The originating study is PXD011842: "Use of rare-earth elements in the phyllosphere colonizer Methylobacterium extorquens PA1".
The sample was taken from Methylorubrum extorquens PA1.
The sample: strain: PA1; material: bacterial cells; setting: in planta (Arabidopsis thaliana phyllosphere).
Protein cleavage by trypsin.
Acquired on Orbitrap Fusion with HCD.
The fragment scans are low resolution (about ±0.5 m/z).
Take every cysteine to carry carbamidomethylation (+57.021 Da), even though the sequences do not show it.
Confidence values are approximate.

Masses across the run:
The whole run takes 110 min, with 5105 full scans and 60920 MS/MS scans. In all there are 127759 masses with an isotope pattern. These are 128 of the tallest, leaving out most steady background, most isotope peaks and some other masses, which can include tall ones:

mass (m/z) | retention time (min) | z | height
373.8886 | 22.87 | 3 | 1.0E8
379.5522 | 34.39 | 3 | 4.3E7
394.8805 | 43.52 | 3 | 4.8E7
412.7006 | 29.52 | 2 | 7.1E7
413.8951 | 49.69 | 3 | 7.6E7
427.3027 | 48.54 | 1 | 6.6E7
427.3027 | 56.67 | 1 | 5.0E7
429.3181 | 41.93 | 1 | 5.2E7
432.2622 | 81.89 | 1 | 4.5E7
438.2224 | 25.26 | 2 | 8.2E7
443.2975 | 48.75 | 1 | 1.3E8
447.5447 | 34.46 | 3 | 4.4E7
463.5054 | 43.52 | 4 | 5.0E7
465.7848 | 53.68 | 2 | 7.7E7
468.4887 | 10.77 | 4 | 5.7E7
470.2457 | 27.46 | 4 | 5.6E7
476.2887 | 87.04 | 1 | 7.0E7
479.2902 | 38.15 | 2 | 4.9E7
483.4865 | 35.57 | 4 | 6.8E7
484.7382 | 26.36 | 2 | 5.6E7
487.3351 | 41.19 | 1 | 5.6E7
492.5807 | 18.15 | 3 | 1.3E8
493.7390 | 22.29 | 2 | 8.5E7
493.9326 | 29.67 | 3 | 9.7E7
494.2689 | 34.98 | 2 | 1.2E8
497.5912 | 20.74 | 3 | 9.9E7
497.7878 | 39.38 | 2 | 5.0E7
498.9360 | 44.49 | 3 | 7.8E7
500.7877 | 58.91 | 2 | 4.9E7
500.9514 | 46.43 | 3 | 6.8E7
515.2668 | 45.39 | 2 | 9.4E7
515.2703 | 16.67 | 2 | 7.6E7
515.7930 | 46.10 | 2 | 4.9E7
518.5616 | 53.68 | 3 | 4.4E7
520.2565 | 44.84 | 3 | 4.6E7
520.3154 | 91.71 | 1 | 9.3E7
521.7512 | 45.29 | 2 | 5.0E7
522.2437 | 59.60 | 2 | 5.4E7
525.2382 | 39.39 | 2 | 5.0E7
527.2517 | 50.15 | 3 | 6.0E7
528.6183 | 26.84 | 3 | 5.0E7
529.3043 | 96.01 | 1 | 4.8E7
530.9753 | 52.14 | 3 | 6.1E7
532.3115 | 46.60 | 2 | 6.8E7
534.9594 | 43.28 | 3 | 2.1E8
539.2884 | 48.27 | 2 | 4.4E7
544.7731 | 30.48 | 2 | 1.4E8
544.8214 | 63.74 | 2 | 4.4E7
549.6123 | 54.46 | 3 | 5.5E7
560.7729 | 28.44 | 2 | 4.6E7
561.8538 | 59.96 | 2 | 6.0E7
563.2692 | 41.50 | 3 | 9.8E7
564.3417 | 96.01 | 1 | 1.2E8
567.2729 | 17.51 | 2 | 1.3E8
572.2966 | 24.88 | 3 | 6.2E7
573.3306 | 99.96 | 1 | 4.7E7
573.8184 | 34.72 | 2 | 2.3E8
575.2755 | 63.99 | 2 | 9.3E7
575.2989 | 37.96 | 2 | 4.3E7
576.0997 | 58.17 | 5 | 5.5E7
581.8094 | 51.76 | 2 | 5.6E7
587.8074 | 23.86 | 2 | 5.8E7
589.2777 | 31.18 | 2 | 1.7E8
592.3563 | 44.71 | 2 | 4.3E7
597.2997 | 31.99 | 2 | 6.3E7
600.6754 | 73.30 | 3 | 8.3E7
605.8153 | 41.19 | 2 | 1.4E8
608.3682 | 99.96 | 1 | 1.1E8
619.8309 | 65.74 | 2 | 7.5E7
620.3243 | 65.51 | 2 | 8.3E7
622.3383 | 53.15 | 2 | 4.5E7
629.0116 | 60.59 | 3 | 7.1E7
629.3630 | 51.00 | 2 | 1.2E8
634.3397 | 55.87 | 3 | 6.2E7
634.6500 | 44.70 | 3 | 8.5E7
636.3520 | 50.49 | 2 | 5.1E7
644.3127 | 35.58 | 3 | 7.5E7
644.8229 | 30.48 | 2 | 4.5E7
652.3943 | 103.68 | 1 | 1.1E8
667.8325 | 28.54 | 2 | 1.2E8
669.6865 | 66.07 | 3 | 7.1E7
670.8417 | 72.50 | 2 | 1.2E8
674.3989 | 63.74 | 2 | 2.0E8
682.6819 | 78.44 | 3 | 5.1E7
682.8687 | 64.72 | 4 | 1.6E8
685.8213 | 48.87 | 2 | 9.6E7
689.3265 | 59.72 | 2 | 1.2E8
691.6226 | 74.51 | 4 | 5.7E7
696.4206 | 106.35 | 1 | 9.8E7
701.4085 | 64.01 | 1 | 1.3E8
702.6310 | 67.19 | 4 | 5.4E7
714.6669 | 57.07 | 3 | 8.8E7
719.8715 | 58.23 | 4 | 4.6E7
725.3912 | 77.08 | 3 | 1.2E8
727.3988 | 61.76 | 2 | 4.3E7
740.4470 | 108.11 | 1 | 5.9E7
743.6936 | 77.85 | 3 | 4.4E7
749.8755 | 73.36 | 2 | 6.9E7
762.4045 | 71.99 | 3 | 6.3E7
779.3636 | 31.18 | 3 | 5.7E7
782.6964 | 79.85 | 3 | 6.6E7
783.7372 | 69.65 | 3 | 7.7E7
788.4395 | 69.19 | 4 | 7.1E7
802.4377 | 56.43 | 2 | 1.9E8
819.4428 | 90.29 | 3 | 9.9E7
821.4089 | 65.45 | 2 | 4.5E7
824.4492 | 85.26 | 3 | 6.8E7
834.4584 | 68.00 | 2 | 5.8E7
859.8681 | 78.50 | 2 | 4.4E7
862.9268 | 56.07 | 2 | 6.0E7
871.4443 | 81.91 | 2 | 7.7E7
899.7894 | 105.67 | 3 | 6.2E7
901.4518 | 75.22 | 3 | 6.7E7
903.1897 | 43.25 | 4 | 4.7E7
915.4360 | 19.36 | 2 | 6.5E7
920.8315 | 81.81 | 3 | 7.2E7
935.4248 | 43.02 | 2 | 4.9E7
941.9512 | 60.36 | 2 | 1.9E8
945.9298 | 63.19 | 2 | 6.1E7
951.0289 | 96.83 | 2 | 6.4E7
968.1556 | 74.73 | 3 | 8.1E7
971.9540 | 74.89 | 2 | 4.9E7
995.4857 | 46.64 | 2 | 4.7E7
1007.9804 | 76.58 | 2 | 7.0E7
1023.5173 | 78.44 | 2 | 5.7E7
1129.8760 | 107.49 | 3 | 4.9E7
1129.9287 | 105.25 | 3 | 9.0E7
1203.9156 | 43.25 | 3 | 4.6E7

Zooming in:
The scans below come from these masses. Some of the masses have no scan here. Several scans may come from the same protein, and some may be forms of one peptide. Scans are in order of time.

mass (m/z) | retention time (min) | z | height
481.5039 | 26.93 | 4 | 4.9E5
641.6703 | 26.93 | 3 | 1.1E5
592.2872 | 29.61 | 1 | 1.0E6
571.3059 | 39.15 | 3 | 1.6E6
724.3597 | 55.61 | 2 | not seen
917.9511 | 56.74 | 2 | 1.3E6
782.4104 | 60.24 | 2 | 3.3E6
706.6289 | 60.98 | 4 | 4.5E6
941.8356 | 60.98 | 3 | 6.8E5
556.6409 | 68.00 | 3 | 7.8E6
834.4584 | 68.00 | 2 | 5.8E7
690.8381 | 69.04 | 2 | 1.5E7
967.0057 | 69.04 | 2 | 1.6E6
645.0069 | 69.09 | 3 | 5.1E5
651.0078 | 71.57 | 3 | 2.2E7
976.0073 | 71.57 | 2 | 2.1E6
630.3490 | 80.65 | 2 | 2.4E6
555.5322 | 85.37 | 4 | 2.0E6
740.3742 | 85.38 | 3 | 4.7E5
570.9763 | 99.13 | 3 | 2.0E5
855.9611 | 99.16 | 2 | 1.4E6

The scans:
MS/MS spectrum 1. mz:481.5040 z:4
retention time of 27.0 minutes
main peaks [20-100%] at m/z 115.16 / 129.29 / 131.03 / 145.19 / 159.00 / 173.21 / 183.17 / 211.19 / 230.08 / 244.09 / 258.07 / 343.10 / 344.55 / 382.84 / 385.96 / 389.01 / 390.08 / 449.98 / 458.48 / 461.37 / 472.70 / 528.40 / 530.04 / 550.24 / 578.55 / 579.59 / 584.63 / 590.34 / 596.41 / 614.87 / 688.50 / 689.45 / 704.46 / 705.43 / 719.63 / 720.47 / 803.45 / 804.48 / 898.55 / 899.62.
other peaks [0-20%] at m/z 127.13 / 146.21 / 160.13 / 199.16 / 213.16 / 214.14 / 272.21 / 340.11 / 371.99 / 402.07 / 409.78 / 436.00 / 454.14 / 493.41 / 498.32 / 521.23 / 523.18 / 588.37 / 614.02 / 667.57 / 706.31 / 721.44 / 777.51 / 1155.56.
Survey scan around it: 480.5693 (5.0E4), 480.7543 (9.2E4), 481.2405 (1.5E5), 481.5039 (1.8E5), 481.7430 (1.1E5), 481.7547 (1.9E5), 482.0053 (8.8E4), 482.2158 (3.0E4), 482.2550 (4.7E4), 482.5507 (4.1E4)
Candidate: TAADKPLAPCPICGKPAR
Confidence: 0.99
Runners-up: n/a
Source protein: DNA gyrase inhibitor YacG (yacG, A9W613, Methylorubrum extorquens)
Ion assignments: 145.19 is a2, 173.21 is b2, 244.09 is b3 or b5(2+), 343.10 is y3, 409.78 is y11(3+), 449.98 is y8(2+), 528.40 is y5, 530.04 is y9(2+), 578.55 is y10(2+), 584.63 is y16(3+) or b6, 614.02 is y11(2+), 688.50 is y6, 689.45 is y6+i, 898.55 is y8, 899.62 is y8+i, 1155.56 is y10

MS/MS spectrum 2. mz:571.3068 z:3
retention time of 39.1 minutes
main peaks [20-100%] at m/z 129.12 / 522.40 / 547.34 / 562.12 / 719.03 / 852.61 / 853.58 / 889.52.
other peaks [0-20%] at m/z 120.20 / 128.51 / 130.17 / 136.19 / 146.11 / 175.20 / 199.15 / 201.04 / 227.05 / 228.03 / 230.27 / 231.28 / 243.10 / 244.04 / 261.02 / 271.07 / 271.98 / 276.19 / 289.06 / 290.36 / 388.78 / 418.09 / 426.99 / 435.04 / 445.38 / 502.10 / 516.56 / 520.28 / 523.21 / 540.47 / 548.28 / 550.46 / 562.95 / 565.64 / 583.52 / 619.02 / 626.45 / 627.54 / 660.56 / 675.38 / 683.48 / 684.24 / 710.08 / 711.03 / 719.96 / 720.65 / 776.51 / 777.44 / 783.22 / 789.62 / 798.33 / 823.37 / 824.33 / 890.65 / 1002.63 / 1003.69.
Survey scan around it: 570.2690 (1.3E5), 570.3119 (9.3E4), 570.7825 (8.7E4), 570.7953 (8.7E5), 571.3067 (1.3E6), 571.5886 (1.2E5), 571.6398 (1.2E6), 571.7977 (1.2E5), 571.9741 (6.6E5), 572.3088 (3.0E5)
Candidate: FKAEAYILTKEEGGR
Confidence: 0.99
Runners-up: n/a
Source protein: Elongation factor Tu (tuf, A0AAX3WDS1, Methylorubrum extorquens)
Ion assignments: 120.20 is F immonium, 136.19 is Y immonium, 175.20 is y1, 276.19 is b2, 289.06 is y3, 388.78 is y7(2+), 418.09 is y4, 445.38 is y8(2+), 502.10 is y9(2+), 522.40 is y14(3+), 547.34 is y5 or b5, 565.64 is prec-18(3+), 583.52 is y10(2+) or b10(2+), 619.02 is y11(2+), 675.38 is y6, 683.48 is y12(2+), 719.03 is y13(2+), 776.51 is y7, 777.44 is y7+i, 783.22 is y14(2+), 823.37 is b7, 889.52 is y8, 890.65 is y8+i, 1002.63 is y9

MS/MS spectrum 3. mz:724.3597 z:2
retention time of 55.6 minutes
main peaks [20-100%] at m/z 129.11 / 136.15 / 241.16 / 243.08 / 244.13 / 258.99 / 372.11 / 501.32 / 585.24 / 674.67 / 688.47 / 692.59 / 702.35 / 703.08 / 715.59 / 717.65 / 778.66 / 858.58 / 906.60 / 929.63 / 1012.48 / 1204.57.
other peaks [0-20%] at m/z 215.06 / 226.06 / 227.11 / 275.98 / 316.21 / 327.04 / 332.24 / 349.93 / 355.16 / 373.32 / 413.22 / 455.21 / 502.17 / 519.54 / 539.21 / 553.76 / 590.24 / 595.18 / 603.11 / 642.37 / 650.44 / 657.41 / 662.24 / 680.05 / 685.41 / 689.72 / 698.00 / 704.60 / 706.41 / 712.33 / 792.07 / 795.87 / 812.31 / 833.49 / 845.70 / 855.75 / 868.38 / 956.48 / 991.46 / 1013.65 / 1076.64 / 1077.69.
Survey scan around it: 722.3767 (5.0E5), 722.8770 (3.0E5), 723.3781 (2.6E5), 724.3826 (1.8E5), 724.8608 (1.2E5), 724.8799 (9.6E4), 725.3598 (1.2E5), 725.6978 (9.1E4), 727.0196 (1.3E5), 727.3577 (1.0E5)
Candidate: [+43.0058]-GSALM[+15.9949]ALEDKEPK
Confidence: 0.80
Runners-up: n/a
Source protein: Elongation factor Tu (tuf, A0AAX3WDS1, Methylorubrum extorquens), if the peptide is right
Ion assignments: 129.11 is y1-18, 226.06 is y2-18, 241.16 is b3-18, 244.13 is y2, 258.99 is b3, 355.16 is y3-18 or b4-17, 372.11 is b4, 501.32 is y4, 590.24 is b6, 685.41 is b7-18, 715.59 is prec-18(2+), 858.58 is y7, 929.63 is y8, 1076.64 is y9, 1077.69 is y9+i, 1204.57 is b11

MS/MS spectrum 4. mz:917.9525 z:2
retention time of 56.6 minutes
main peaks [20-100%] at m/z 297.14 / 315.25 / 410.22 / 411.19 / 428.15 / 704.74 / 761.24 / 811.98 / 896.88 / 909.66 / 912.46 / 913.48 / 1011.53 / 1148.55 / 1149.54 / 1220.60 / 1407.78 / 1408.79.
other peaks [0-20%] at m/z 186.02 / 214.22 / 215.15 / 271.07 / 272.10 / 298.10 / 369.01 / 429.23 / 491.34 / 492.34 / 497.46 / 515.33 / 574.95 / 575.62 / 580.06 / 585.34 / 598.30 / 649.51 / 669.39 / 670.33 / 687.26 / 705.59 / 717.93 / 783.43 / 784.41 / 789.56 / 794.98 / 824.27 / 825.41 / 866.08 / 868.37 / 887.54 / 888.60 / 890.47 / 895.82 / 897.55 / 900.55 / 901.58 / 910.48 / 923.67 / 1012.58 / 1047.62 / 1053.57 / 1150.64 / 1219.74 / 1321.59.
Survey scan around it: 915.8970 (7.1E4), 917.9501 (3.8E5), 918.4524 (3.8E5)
Candidate: [+43.0058]-GITISTAHVEYETTNR
Confidence: 0.80
Runners-up: n/a
Source protein: Elongation factor Tu (tuf, A0AAX3WDS1, Methylorubrum extorquens), if the peptide is right
Ion assignments: 214.22 is b2, 297.14 is b3-18, 315.25 is b3, 410.22 is b4-18, 491.34 is y4, 497.46 is y8-18(2+) or b5-18, 515.33 is b5, 574.95 is y9(2+), 598.30 is b6-18, 669.39 is b7-18, 761.24 is y13(2+), 783.43 is y6, 912.46 is y7, 923.67 is b9, 1011.53 is y8, 1012.58 is y8+i, 1148.55 is y9, 1219.74 is y10, 1407.78 is y12, 1408.79 is y12+i

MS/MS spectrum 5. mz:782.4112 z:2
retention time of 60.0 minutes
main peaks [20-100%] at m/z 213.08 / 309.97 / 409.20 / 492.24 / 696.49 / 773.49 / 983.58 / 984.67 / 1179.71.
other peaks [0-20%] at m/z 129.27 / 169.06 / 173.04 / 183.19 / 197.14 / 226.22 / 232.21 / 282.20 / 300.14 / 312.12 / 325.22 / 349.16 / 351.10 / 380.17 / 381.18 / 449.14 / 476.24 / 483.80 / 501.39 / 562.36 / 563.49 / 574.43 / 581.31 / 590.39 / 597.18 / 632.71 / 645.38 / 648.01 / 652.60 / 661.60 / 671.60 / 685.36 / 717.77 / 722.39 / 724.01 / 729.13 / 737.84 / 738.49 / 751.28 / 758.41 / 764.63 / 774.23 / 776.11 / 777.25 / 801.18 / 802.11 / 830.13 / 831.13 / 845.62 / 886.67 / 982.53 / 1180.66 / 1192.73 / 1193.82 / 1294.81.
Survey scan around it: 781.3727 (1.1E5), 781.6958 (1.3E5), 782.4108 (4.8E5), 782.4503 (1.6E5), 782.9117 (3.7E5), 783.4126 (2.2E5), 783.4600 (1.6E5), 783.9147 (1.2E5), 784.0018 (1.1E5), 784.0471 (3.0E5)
Candidate: TAPDPVPQIALNDGR
Confidence: 0.99
Runners-up: n/a
Source protein: Oxidoreductase (BK022_00745, A0A1S1P982, Methylorubrum extorquens)
Ion assignments: 173.04 is b2, 232.21 is y2, 492.24 is y9(2+), 574.43 is y5, 581.31 is b6, 590.39 is y11(2+), 645.38 is y6, 648.01 is y12(2+), 696.49 is y13(2+), 758.41 is y7, 773.49 is prec-18(2+), 774.23 is prec-17(2+), 886.67 is y8, 983.58 is y9, 984.67 is y9+i, 1179.71 is y11, 1180.66 is y11+i, 1294.81 is y12

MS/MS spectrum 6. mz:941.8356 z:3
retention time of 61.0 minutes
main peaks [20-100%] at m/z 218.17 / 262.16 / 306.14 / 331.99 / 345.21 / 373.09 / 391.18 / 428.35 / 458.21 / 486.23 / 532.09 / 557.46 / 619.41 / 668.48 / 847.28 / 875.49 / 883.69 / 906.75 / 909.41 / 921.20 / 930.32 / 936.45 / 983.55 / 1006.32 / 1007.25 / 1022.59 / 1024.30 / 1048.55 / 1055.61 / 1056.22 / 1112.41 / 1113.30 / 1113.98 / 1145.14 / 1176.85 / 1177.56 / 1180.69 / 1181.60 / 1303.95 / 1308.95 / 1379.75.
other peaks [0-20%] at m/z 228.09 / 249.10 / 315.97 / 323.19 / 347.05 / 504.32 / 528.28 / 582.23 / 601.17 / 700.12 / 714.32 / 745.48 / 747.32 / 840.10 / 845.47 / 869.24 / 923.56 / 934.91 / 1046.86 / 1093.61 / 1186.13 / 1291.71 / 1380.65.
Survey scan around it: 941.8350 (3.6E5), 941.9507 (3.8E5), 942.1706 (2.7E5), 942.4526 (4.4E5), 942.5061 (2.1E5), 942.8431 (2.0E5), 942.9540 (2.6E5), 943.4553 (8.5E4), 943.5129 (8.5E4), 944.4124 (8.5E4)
Candidate: VGESVEIVGIRPTTTTTVTGVEM[+15.9949]FRK
Confidence: 0.90
Runners-up: n/a
Source protein: Elongation factor Tu (tuf, A0AAX3WDS1, Methylorubrum extorquens)
Ion assignments: 345.21 is a4, 373.09 is b4, 601.17 is b6, 714.32 is b7, 921.20 is y16(2+) or b18(2+), 983.55 is y8 or b10, 1006.32 is y18(2+), 1055.61 is y19(2+), 1112.41 is y20(2+), 1113.98 is b22(2+), 1176.85 is y21(2+)

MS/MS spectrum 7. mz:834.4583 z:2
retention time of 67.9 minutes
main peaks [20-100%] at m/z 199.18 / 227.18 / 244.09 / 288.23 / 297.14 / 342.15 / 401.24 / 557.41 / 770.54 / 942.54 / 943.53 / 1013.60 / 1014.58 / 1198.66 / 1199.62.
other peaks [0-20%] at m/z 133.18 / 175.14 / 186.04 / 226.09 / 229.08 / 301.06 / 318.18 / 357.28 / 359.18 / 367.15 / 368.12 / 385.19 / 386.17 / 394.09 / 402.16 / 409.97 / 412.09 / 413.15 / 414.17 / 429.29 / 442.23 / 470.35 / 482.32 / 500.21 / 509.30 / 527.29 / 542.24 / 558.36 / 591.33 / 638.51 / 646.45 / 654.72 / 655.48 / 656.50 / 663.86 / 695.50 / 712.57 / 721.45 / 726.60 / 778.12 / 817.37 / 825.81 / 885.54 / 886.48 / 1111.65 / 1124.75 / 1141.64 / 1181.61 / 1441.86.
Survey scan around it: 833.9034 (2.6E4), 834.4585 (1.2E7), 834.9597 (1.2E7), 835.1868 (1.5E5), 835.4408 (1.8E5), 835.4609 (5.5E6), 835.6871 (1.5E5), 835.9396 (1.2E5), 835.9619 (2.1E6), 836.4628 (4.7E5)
Candidate: LLDQGQAGDNVGVLLR
Confidence: 0.99
Runners-up: n/a
Source protein: Elongation factor Tu (tuf, A0AAX3WDS1, Methylorubrum extorquens)
Ion assignments: 175.14 is y1, 199.18 is a2, 227.18 is b2, 288.23 is y2, 342.15 is b3, 401.24 is y3, 402.16 is y3+i, 442.23 is a4, 470.35 is b4, 482.32 is y4-18, 500.21 is y4, 509.30 is b5-18, 527.29 is b5, 557.41 is y5, 558.36 is y5+i, 638.51 is y6-18, 655.48 is b6, 656.50 is y6, 663.86 is y13(2+), 712.57 is y14-18(2+), 721.45 is y14(2+), 770.54 is y7, 778.12 is y15(2+), 825.81 is prec-18(2+), 885.54 is y8, 886.48 is y8+i, 942.54 is y9, 943.53 is y9+i, 1013.60 is y10, 1014.58 is y10+i, 1111.65 is b11, 1124.75 is y11-17, 1141.64 is y11, 1181.61 is y12-17, 1198.66 is y12, 1199.62 is y12+i, 1441.86 is y14

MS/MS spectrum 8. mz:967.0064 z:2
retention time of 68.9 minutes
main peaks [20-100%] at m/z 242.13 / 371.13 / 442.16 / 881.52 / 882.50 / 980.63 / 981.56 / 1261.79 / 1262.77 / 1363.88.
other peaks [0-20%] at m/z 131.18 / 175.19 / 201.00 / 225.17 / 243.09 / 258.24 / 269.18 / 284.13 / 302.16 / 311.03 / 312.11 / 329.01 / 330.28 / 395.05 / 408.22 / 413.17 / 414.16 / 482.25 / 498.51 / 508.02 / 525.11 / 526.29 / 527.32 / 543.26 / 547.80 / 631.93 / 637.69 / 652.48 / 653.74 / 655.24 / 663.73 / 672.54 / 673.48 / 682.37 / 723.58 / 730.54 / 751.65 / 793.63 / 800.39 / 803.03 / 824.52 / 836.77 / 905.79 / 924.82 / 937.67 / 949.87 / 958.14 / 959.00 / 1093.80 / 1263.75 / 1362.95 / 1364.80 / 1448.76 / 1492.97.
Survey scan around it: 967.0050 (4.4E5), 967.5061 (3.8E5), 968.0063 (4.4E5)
Candidate: LQEAETPALVGTALGSGYR
Confidence: 0.99
Runners-up: n/a
Source protein: Oxidoreductase (BK022_00745, A0A1S1P982, Methylorubrum extorquens)
Ion assignments: 175.19 is y1, 225.17 is b2-17, 242.13 is b2, 371.13 is b3, 395.05 is y3, 442.16 is b4, 482.25 is y4, 543.26 is a5, 652.48 is y6, 655.24 is b6-17, 672.54 is b6, 723.58 is y7, 751.65 is b7-18, 824.52 is y8, 881.52 is y9, 882.50 is y9+i, 958.14 is prec-18(2+), 980.63 is y10, 1093.80 is y11, 1261.79 is y13, 1362.95 is y14

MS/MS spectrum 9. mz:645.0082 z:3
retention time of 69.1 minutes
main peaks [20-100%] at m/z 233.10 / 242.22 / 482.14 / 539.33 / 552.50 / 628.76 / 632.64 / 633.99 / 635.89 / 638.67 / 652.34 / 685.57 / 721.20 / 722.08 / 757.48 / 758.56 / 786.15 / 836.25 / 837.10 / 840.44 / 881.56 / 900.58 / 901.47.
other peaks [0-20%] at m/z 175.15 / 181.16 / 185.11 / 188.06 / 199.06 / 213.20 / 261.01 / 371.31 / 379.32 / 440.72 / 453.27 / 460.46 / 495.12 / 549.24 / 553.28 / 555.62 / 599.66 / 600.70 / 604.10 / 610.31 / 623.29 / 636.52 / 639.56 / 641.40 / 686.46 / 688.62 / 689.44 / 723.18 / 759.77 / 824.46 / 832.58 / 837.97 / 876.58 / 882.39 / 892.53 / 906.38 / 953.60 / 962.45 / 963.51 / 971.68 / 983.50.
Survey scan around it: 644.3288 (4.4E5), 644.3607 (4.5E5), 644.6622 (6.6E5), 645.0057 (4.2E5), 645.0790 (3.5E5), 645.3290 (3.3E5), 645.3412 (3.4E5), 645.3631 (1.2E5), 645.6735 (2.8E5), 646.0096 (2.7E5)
Same neutral mass as scan 8, at another charge and at about the same time. The peaks in common include that scan's b2, b3, y1, y6, y8 and y9.
Candidate: LQEAETPALVGTALGSGYR
Confidence: 0.99
Runners-up: n/a
Source protein: Oxidoreductase (BK022_00745, A0A1S1P982, Methylorubrum extorquens)
Ion assignments: 175.15 is y1, 242.22 is b2, 371.31 is b3, 539.33 is y5, 555.62 is b11(2+), 641.40 is b13(2+), 652.34 is y6, 824.46 is y8, 840.44 is b8, 881.56 is y9, 882.39 is y9+i, 901.47 is y18-18(2+), 953.60 is b9

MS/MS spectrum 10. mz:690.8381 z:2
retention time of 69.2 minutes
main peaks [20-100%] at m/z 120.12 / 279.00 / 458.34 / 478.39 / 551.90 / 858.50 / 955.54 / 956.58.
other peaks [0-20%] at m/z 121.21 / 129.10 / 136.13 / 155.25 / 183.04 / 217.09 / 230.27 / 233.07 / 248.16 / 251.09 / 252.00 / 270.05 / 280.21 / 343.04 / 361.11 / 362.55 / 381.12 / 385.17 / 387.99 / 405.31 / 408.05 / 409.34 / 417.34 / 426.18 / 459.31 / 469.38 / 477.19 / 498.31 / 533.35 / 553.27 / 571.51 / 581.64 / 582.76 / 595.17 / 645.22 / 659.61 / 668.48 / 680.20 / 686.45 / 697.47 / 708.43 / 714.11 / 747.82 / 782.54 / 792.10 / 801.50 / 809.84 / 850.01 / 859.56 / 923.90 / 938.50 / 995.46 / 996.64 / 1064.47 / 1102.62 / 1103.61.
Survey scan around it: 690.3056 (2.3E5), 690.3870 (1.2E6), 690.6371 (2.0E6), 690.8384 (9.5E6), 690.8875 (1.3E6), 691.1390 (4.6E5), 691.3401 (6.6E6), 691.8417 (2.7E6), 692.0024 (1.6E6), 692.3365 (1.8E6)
Candidate: YDFPGDDIPITK
Confidence: 0.99
Runners-up: n/a
Source protein: Elongation factor Tu (tuf, A0AAX3WDS1, Methylorubrum extorquens)
Ion assignments: 120.12 is F immonium, 129.10 is y1-18, 230.27 is y2-18, 248.16 is y2, 251.09 is a2, 279.00 is b2, 426.18 is b3, 458.34 is y4, 459.31 is y4+i, 478.39 is y9(2+), 551.90 is y10(2+), 571.51 is y5, 668.48 is y6-18, 686.45 is y6, 801.50 is y7, 858.50 is y8, 859.56 is y8+i, 938.50 is y9-17, 955.54 is y9, 956.58 is y9+i, 1102.62 is y10

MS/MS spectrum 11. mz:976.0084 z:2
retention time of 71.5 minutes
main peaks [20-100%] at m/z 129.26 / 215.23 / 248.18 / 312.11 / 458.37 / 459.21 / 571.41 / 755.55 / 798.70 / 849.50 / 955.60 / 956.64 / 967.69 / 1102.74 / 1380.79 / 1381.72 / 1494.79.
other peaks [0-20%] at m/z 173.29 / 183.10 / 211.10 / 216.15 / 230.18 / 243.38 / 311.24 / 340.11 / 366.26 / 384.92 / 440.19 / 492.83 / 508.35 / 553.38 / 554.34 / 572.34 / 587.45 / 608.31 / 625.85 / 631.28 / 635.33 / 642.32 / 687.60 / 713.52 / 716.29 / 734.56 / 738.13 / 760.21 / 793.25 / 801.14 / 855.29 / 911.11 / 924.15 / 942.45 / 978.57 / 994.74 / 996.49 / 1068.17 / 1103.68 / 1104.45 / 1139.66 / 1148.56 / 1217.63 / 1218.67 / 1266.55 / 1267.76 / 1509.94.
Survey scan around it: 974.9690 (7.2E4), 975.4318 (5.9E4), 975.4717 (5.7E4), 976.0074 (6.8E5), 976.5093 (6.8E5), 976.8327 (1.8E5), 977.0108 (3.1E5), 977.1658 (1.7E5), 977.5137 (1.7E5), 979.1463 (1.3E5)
Against scan 10, the neutral mass is about 570.34 Da heavier. Recurring here: scan 10's y2, y4, y9 and y10. Shifted by that mass: scan 10's b2 to 849.50 (b7 here), b3 to 996.49 (b8 here).
Candidate: ELLSKYDFPGDDIPITK
Confidence: 0.99
Runners-up: n/a
Source protein: Elongation factor Tu (tuf, A0AAX3WDS1, Methylorubrum extorquens)
Ion assignments: 129.26 is y1-18, 215.23 is a2, 230.18 is y2-18, 248.18 is y2, 458.37 is y4, 459.21 is y4+i, 553.38 is b5-18, 571.41 is y5 or b5, 734.56 is b6, 798.70 is y14(2+), 849.50 is b7, 855.29 is y15(2+), 955.60 is y9, 978.57 is b8-18, 996.49 is b8, 1102.74 is y10, 1103.68 is y10+i, 1217.63 is y11, 1380.79 is y12 or b12

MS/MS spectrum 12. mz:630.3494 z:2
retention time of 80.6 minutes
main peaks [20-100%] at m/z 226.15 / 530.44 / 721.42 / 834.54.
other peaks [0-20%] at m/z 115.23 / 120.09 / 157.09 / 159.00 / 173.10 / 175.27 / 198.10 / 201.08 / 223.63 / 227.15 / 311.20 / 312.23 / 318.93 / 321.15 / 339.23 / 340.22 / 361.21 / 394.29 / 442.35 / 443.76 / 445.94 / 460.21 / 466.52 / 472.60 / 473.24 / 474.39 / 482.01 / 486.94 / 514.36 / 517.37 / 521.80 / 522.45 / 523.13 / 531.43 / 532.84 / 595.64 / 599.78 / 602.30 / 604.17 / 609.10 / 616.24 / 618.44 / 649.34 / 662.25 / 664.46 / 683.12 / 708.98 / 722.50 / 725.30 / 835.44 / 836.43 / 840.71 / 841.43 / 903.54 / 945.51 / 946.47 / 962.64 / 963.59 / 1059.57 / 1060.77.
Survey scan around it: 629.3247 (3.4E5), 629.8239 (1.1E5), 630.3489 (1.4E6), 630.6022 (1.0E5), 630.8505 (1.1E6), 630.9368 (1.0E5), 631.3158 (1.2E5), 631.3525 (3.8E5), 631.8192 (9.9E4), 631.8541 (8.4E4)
Candidate: SIPQLGFGVWR
Confidence: 0.99
Runners-up: n/a
Source protein: Oxidoreductase (BK022_00745, A0A1S1P982, Methylorubrum extorquens)
Ion assignments: 120.09 is F immonium, 173.10 is a2, 175.27 is y1, 201.08 is b2, 361.21 is y2, 460.21 is y3, 482.01 is y8(2+), 517.37 is y4, 522.45 is b5-17, 530.44 is y9(2+), 664.46 is y5, 721.42 is y6, 722.50 is y6+i, 834.54 is y7, 835.44 is y7+i, 945.51 is y8-17, 946.47 is y8-17+i, 962.64 is y8, 963.59 is y8+i, 1059.57 is y9

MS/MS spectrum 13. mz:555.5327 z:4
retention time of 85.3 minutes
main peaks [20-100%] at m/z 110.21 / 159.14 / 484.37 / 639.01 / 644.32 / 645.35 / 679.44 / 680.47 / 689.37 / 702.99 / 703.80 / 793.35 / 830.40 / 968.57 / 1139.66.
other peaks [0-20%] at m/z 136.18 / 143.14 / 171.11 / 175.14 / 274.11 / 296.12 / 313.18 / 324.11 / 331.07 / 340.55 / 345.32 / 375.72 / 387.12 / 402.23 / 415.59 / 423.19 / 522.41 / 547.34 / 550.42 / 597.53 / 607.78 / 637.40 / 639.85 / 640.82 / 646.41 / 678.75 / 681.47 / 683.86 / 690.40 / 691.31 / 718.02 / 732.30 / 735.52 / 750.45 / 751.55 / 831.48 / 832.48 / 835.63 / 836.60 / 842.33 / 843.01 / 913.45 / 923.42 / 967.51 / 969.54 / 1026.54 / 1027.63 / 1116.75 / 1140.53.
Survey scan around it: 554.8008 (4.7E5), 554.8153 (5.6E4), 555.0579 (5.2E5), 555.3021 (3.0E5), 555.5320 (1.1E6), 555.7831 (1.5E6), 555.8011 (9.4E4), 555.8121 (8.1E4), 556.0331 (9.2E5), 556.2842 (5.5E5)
Candidate: LGLDHVDLYLIHWPCPDR
Confidence: 0.99
Runners-up: n/a
Source protein: Oxidoreductase (BK022_00745, A0A1S1P982, Methylorubrum extorquens)
Ion assignments: 110.21 is H immonium, 136.18 is Y immonium, 143.14 is a2, 159.14 is W immonium, 171.11 is b2, 175.14 is y1, 274.11 is y4(2+), 375.72 is b7(2+), 387.12 is y3, 484.37 is y7(2+), 547.34 is y4, 597.53 is y9(2+), 607.78 is y14(3+), 644.32 is y5, 645.35 is y5+i, 678.75 is y10(2+), 683.86 is y16(3+), 702.99 is y17(3+), 735.52 is y11(2+), 750.45 is b7, 793.35 is y12(2+), 830.40 is y6, 831.48 is y6+i, 842.33 is y13(2+), 967.51 is y7, 968.57 is y15(2+), 1026.54 is b9, 1027.63 is b9+i, 1139.66 is b10, 1140.53 is b10+i

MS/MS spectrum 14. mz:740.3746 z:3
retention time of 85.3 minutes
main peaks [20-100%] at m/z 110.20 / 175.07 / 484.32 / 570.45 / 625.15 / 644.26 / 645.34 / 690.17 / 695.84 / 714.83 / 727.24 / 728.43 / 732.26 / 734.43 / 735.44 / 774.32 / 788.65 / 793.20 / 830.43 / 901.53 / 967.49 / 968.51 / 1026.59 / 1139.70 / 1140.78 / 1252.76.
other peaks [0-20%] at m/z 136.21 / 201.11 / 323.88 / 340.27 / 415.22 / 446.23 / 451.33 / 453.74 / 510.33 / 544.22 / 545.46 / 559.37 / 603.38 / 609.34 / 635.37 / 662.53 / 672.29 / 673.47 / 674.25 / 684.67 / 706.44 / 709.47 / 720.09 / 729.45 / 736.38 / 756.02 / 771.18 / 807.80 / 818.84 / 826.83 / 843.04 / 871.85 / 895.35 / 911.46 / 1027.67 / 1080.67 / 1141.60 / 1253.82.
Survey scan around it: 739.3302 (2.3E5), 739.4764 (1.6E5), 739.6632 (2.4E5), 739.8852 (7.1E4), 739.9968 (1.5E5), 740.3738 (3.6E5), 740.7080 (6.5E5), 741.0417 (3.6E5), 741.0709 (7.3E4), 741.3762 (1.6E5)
Same neutral mass as scan 13, in a different charge state and at about the same time. Recurring here: scan 13's b9, b10, y1, y5, y6, y7, y7(2+) and y12(2+).
Candidate: LGLDHVDLYLIHWPCPDR
Confidence: 0.99
Runners-up: n/a
Source protein: Oxidoreductase (BK022_00745, A0A1S1P982, Methylorubrum extorquens)
Ion assignments: 110.20 is H immonium, 136.21 is Y immonium, 175.07 is y1, 484.32 is y7(2+), 570.45 is b10(2+), 635.37 is b6, 644.26 is y5, 645.34 is y5+i, 734.43 is prec-18(3+), 788.65 is b13(2+), 793.20 is y12(2+), 830.43 is y6, 967.49 is y7, 1026.59 is b9, 1027.67 is b9+i, 1080.67 is y8, 1139.70 is b10, 1252.76 is b11, 1253.82 is b11+i

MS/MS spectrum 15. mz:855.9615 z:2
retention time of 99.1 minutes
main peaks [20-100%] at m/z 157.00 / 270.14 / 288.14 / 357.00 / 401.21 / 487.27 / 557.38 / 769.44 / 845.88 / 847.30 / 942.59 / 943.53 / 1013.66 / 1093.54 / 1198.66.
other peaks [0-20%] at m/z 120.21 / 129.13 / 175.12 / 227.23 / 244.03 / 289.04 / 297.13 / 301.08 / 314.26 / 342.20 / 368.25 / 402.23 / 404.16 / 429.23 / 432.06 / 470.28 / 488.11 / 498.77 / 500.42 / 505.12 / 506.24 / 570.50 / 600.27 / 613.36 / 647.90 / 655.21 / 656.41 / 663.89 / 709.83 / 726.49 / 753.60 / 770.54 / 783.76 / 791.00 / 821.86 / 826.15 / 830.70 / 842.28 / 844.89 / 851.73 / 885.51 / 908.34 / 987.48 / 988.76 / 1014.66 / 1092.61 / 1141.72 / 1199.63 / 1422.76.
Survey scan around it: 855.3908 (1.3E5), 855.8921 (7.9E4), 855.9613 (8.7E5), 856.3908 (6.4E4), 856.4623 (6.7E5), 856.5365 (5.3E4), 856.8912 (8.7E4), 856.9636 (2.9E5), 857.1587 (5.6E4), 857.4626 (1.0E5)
Relative to scan 7, this peptide measures about 43.01 Da heavier. Shared peaks include that scan's y5, y6, y8, y9, y10, y11, y12 and y13(2+). Moved by the same mass: that scan's b2 to 270.14, b5 to 570.50.
Candidate: [+43.0058]-LLDQGQAGDNVGVLLR
Confidence: 0.75
Runners-up: n/a
Source protein: Elongation factor Tu (tuf, A0AAX3WDS1, Methylorubrum extorquens), if the peptide is right
Ion assignments: 129.13 is a1, 157.00 is b1, 175.12 is y1, 270.14 is b2, 288.14 is y2, 357.00 is a3, 401.21 is y3, 402.23 is y3+i, 500.42 is y4, 557.38 is y5, 570.50 is b5, 656.41 is y6, 663.89 is y13(2+), 769.44 is b7, 847.30 is prec-18(2+), 885.51 is y8, 942.59 is y9, 943.53 is y9+i, 1013.66 is y10, 1014.66 is y10+i, 1141.72 is y11, 1198.66 is y12, 1199.63 is y12+i

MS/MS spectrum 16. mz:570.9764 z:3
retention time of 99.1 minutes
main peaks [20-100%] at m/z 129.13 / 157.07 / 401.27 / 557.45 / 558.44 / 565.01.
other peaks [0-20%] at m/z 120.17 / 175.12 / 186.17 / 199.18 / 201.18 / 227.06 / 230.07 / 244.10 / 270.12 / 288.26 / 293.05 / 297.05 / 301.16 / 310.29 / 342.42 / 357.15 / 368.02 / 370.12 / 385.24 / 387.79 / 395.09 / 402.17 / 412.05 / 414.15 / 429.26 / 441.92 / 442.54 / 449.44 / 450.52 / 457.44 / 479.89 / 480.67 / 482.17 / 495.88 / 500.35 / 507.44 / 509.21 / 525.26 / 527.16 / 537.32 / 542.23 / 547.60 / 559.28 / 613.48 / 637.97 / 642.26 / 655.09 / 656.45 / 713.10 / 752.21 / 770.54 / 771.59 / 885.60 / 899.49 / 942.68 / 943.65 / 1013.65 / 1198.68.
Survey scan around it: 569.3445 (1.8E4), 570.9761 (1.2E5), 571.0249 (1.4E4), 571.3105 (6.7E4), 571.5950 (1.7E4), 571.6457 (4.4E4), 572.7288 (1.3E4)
Relative to scan 7, this peptide measures about 43.01 Da heavier. Shared peaks include scan 7's y4, y5, y6, y7, y8, y9, y10 and y12. Moved by the same mass: scan 7's b3 to 385.24.
Candidate: [+43.0058]-LLDQGQAGDNVGVLLR
Confidence: 0.85
Runners-up: n/a
Source protein: Elongation factor Tu (tuf, A0AAX3WDS1, Methylorubrum extorquens)
Ion assignments: 129.13 is a1, 157.07 is b1, 175.12 is y1, 201.18 is y3(2+), 288.26 is y2, 357.15 is a3, 385.24 is b3, 401.27 is y3, 402.17 is y3+i, 500.35 is y4, 507.44 is y10(2+), 557.45 is y5, 558.44 is y5+i, 565.01 is prec-18(3+), 655.09 is y13-18(2+), 656.45 is y6, 770.54 is y7, 885.60 is y8, 942.68 is y9, 943.65 is y9+i, 1013.65 is y10, 1198.68 is y12

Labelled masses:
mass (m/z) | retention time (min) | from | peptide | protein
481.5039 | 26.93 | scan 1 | TAADKPLAPCPICGKPAR | yacG
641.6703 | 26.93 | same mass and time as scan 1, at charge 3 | TAADKPLAPCPICGKPAR | yacG
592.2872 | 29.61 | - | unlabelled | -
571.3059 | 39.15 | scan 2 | FKAEAYILTKEEGGR | tuf
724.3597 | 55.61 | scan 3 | [+43.0058]-GSALM[+15.9949]ALEDKEPK (uncertain) | tuf, if the peptide is right
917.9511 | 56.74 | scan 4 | [+43.0058]-GITISTAHVEYETTNR (uncertain) | tuf, if the peptide is right
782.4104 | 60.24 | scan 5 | TAPDPVPQIALNDGR | Oxidoreductase (A0A1S1P982)
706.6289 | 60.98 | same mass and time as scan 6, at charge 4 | VGESVEIVGIRPTTTTTVTGVEM[+15.9949]FRK | tuf
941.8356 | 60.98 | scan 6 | VGESVEIVGIRPTTTTTVTGVEM[+15.9949]FRK | tuf
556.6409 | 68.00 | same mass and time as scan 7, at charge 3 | LLDQGQAGDNVGVLLR | tuf
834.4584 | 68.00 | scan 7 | LLDQGQAGDNVGVLLR | tuf
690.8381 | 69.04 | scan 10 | YDFPGDDIPITK | tuf
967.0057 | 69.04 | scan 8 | LQEAETPALVGTALGSGYR | Oxidoreductase (A0A1S1P982)
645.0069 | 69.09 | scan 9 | LQEAETPALVGTALGSGYR | Oxidoreductase (A0A1S1P982)
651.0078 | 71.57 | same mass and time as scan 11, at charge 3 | ELLSKYDFPGDDIPITK | tuf
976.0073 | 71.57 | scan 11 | ELLSKYDFPGDDIPITK | tuf
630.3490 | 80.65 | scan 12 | SIPQLGFGVWR | Oxidoreductase (A0A1S1P982)
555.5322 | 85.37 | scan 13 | LGLDHVDLYLIHWPCPDR | Oxidoreductase (A0A1S1P982)
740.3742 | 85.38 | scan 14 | LGLDHVDLYLIHWPCPDR | Oxidoreductase (A0A1S1P982)
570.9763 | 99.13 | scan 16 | [+43.0058]-LLDQGQAGDNVGVLLR | tuf
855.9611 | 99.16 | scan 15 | [+43.0058]-LLDQGQAGDNVGVLLR (uncertain) | tuf, if the peptide is right

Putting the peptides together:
- Scans 2, 6, 7, 10, 11 and 16: 5 peptides of Elongation factor Tu (tuf, A0AAX3WDS1, Methylorubrum extorquens). These scans cover residues 156-172, 241-282 and 307-321 of its 396 residues. Scans 3, 4 and 15 may belong here too.
- Scans 5, 8, 9, 12, 13 and 14: 4 peptides of Oxidoreductase (BK022_00745, A0A1S1P982, Methylorubrum extorquens). These scans cover residues 2-46 and 101-118 of its 278 residues.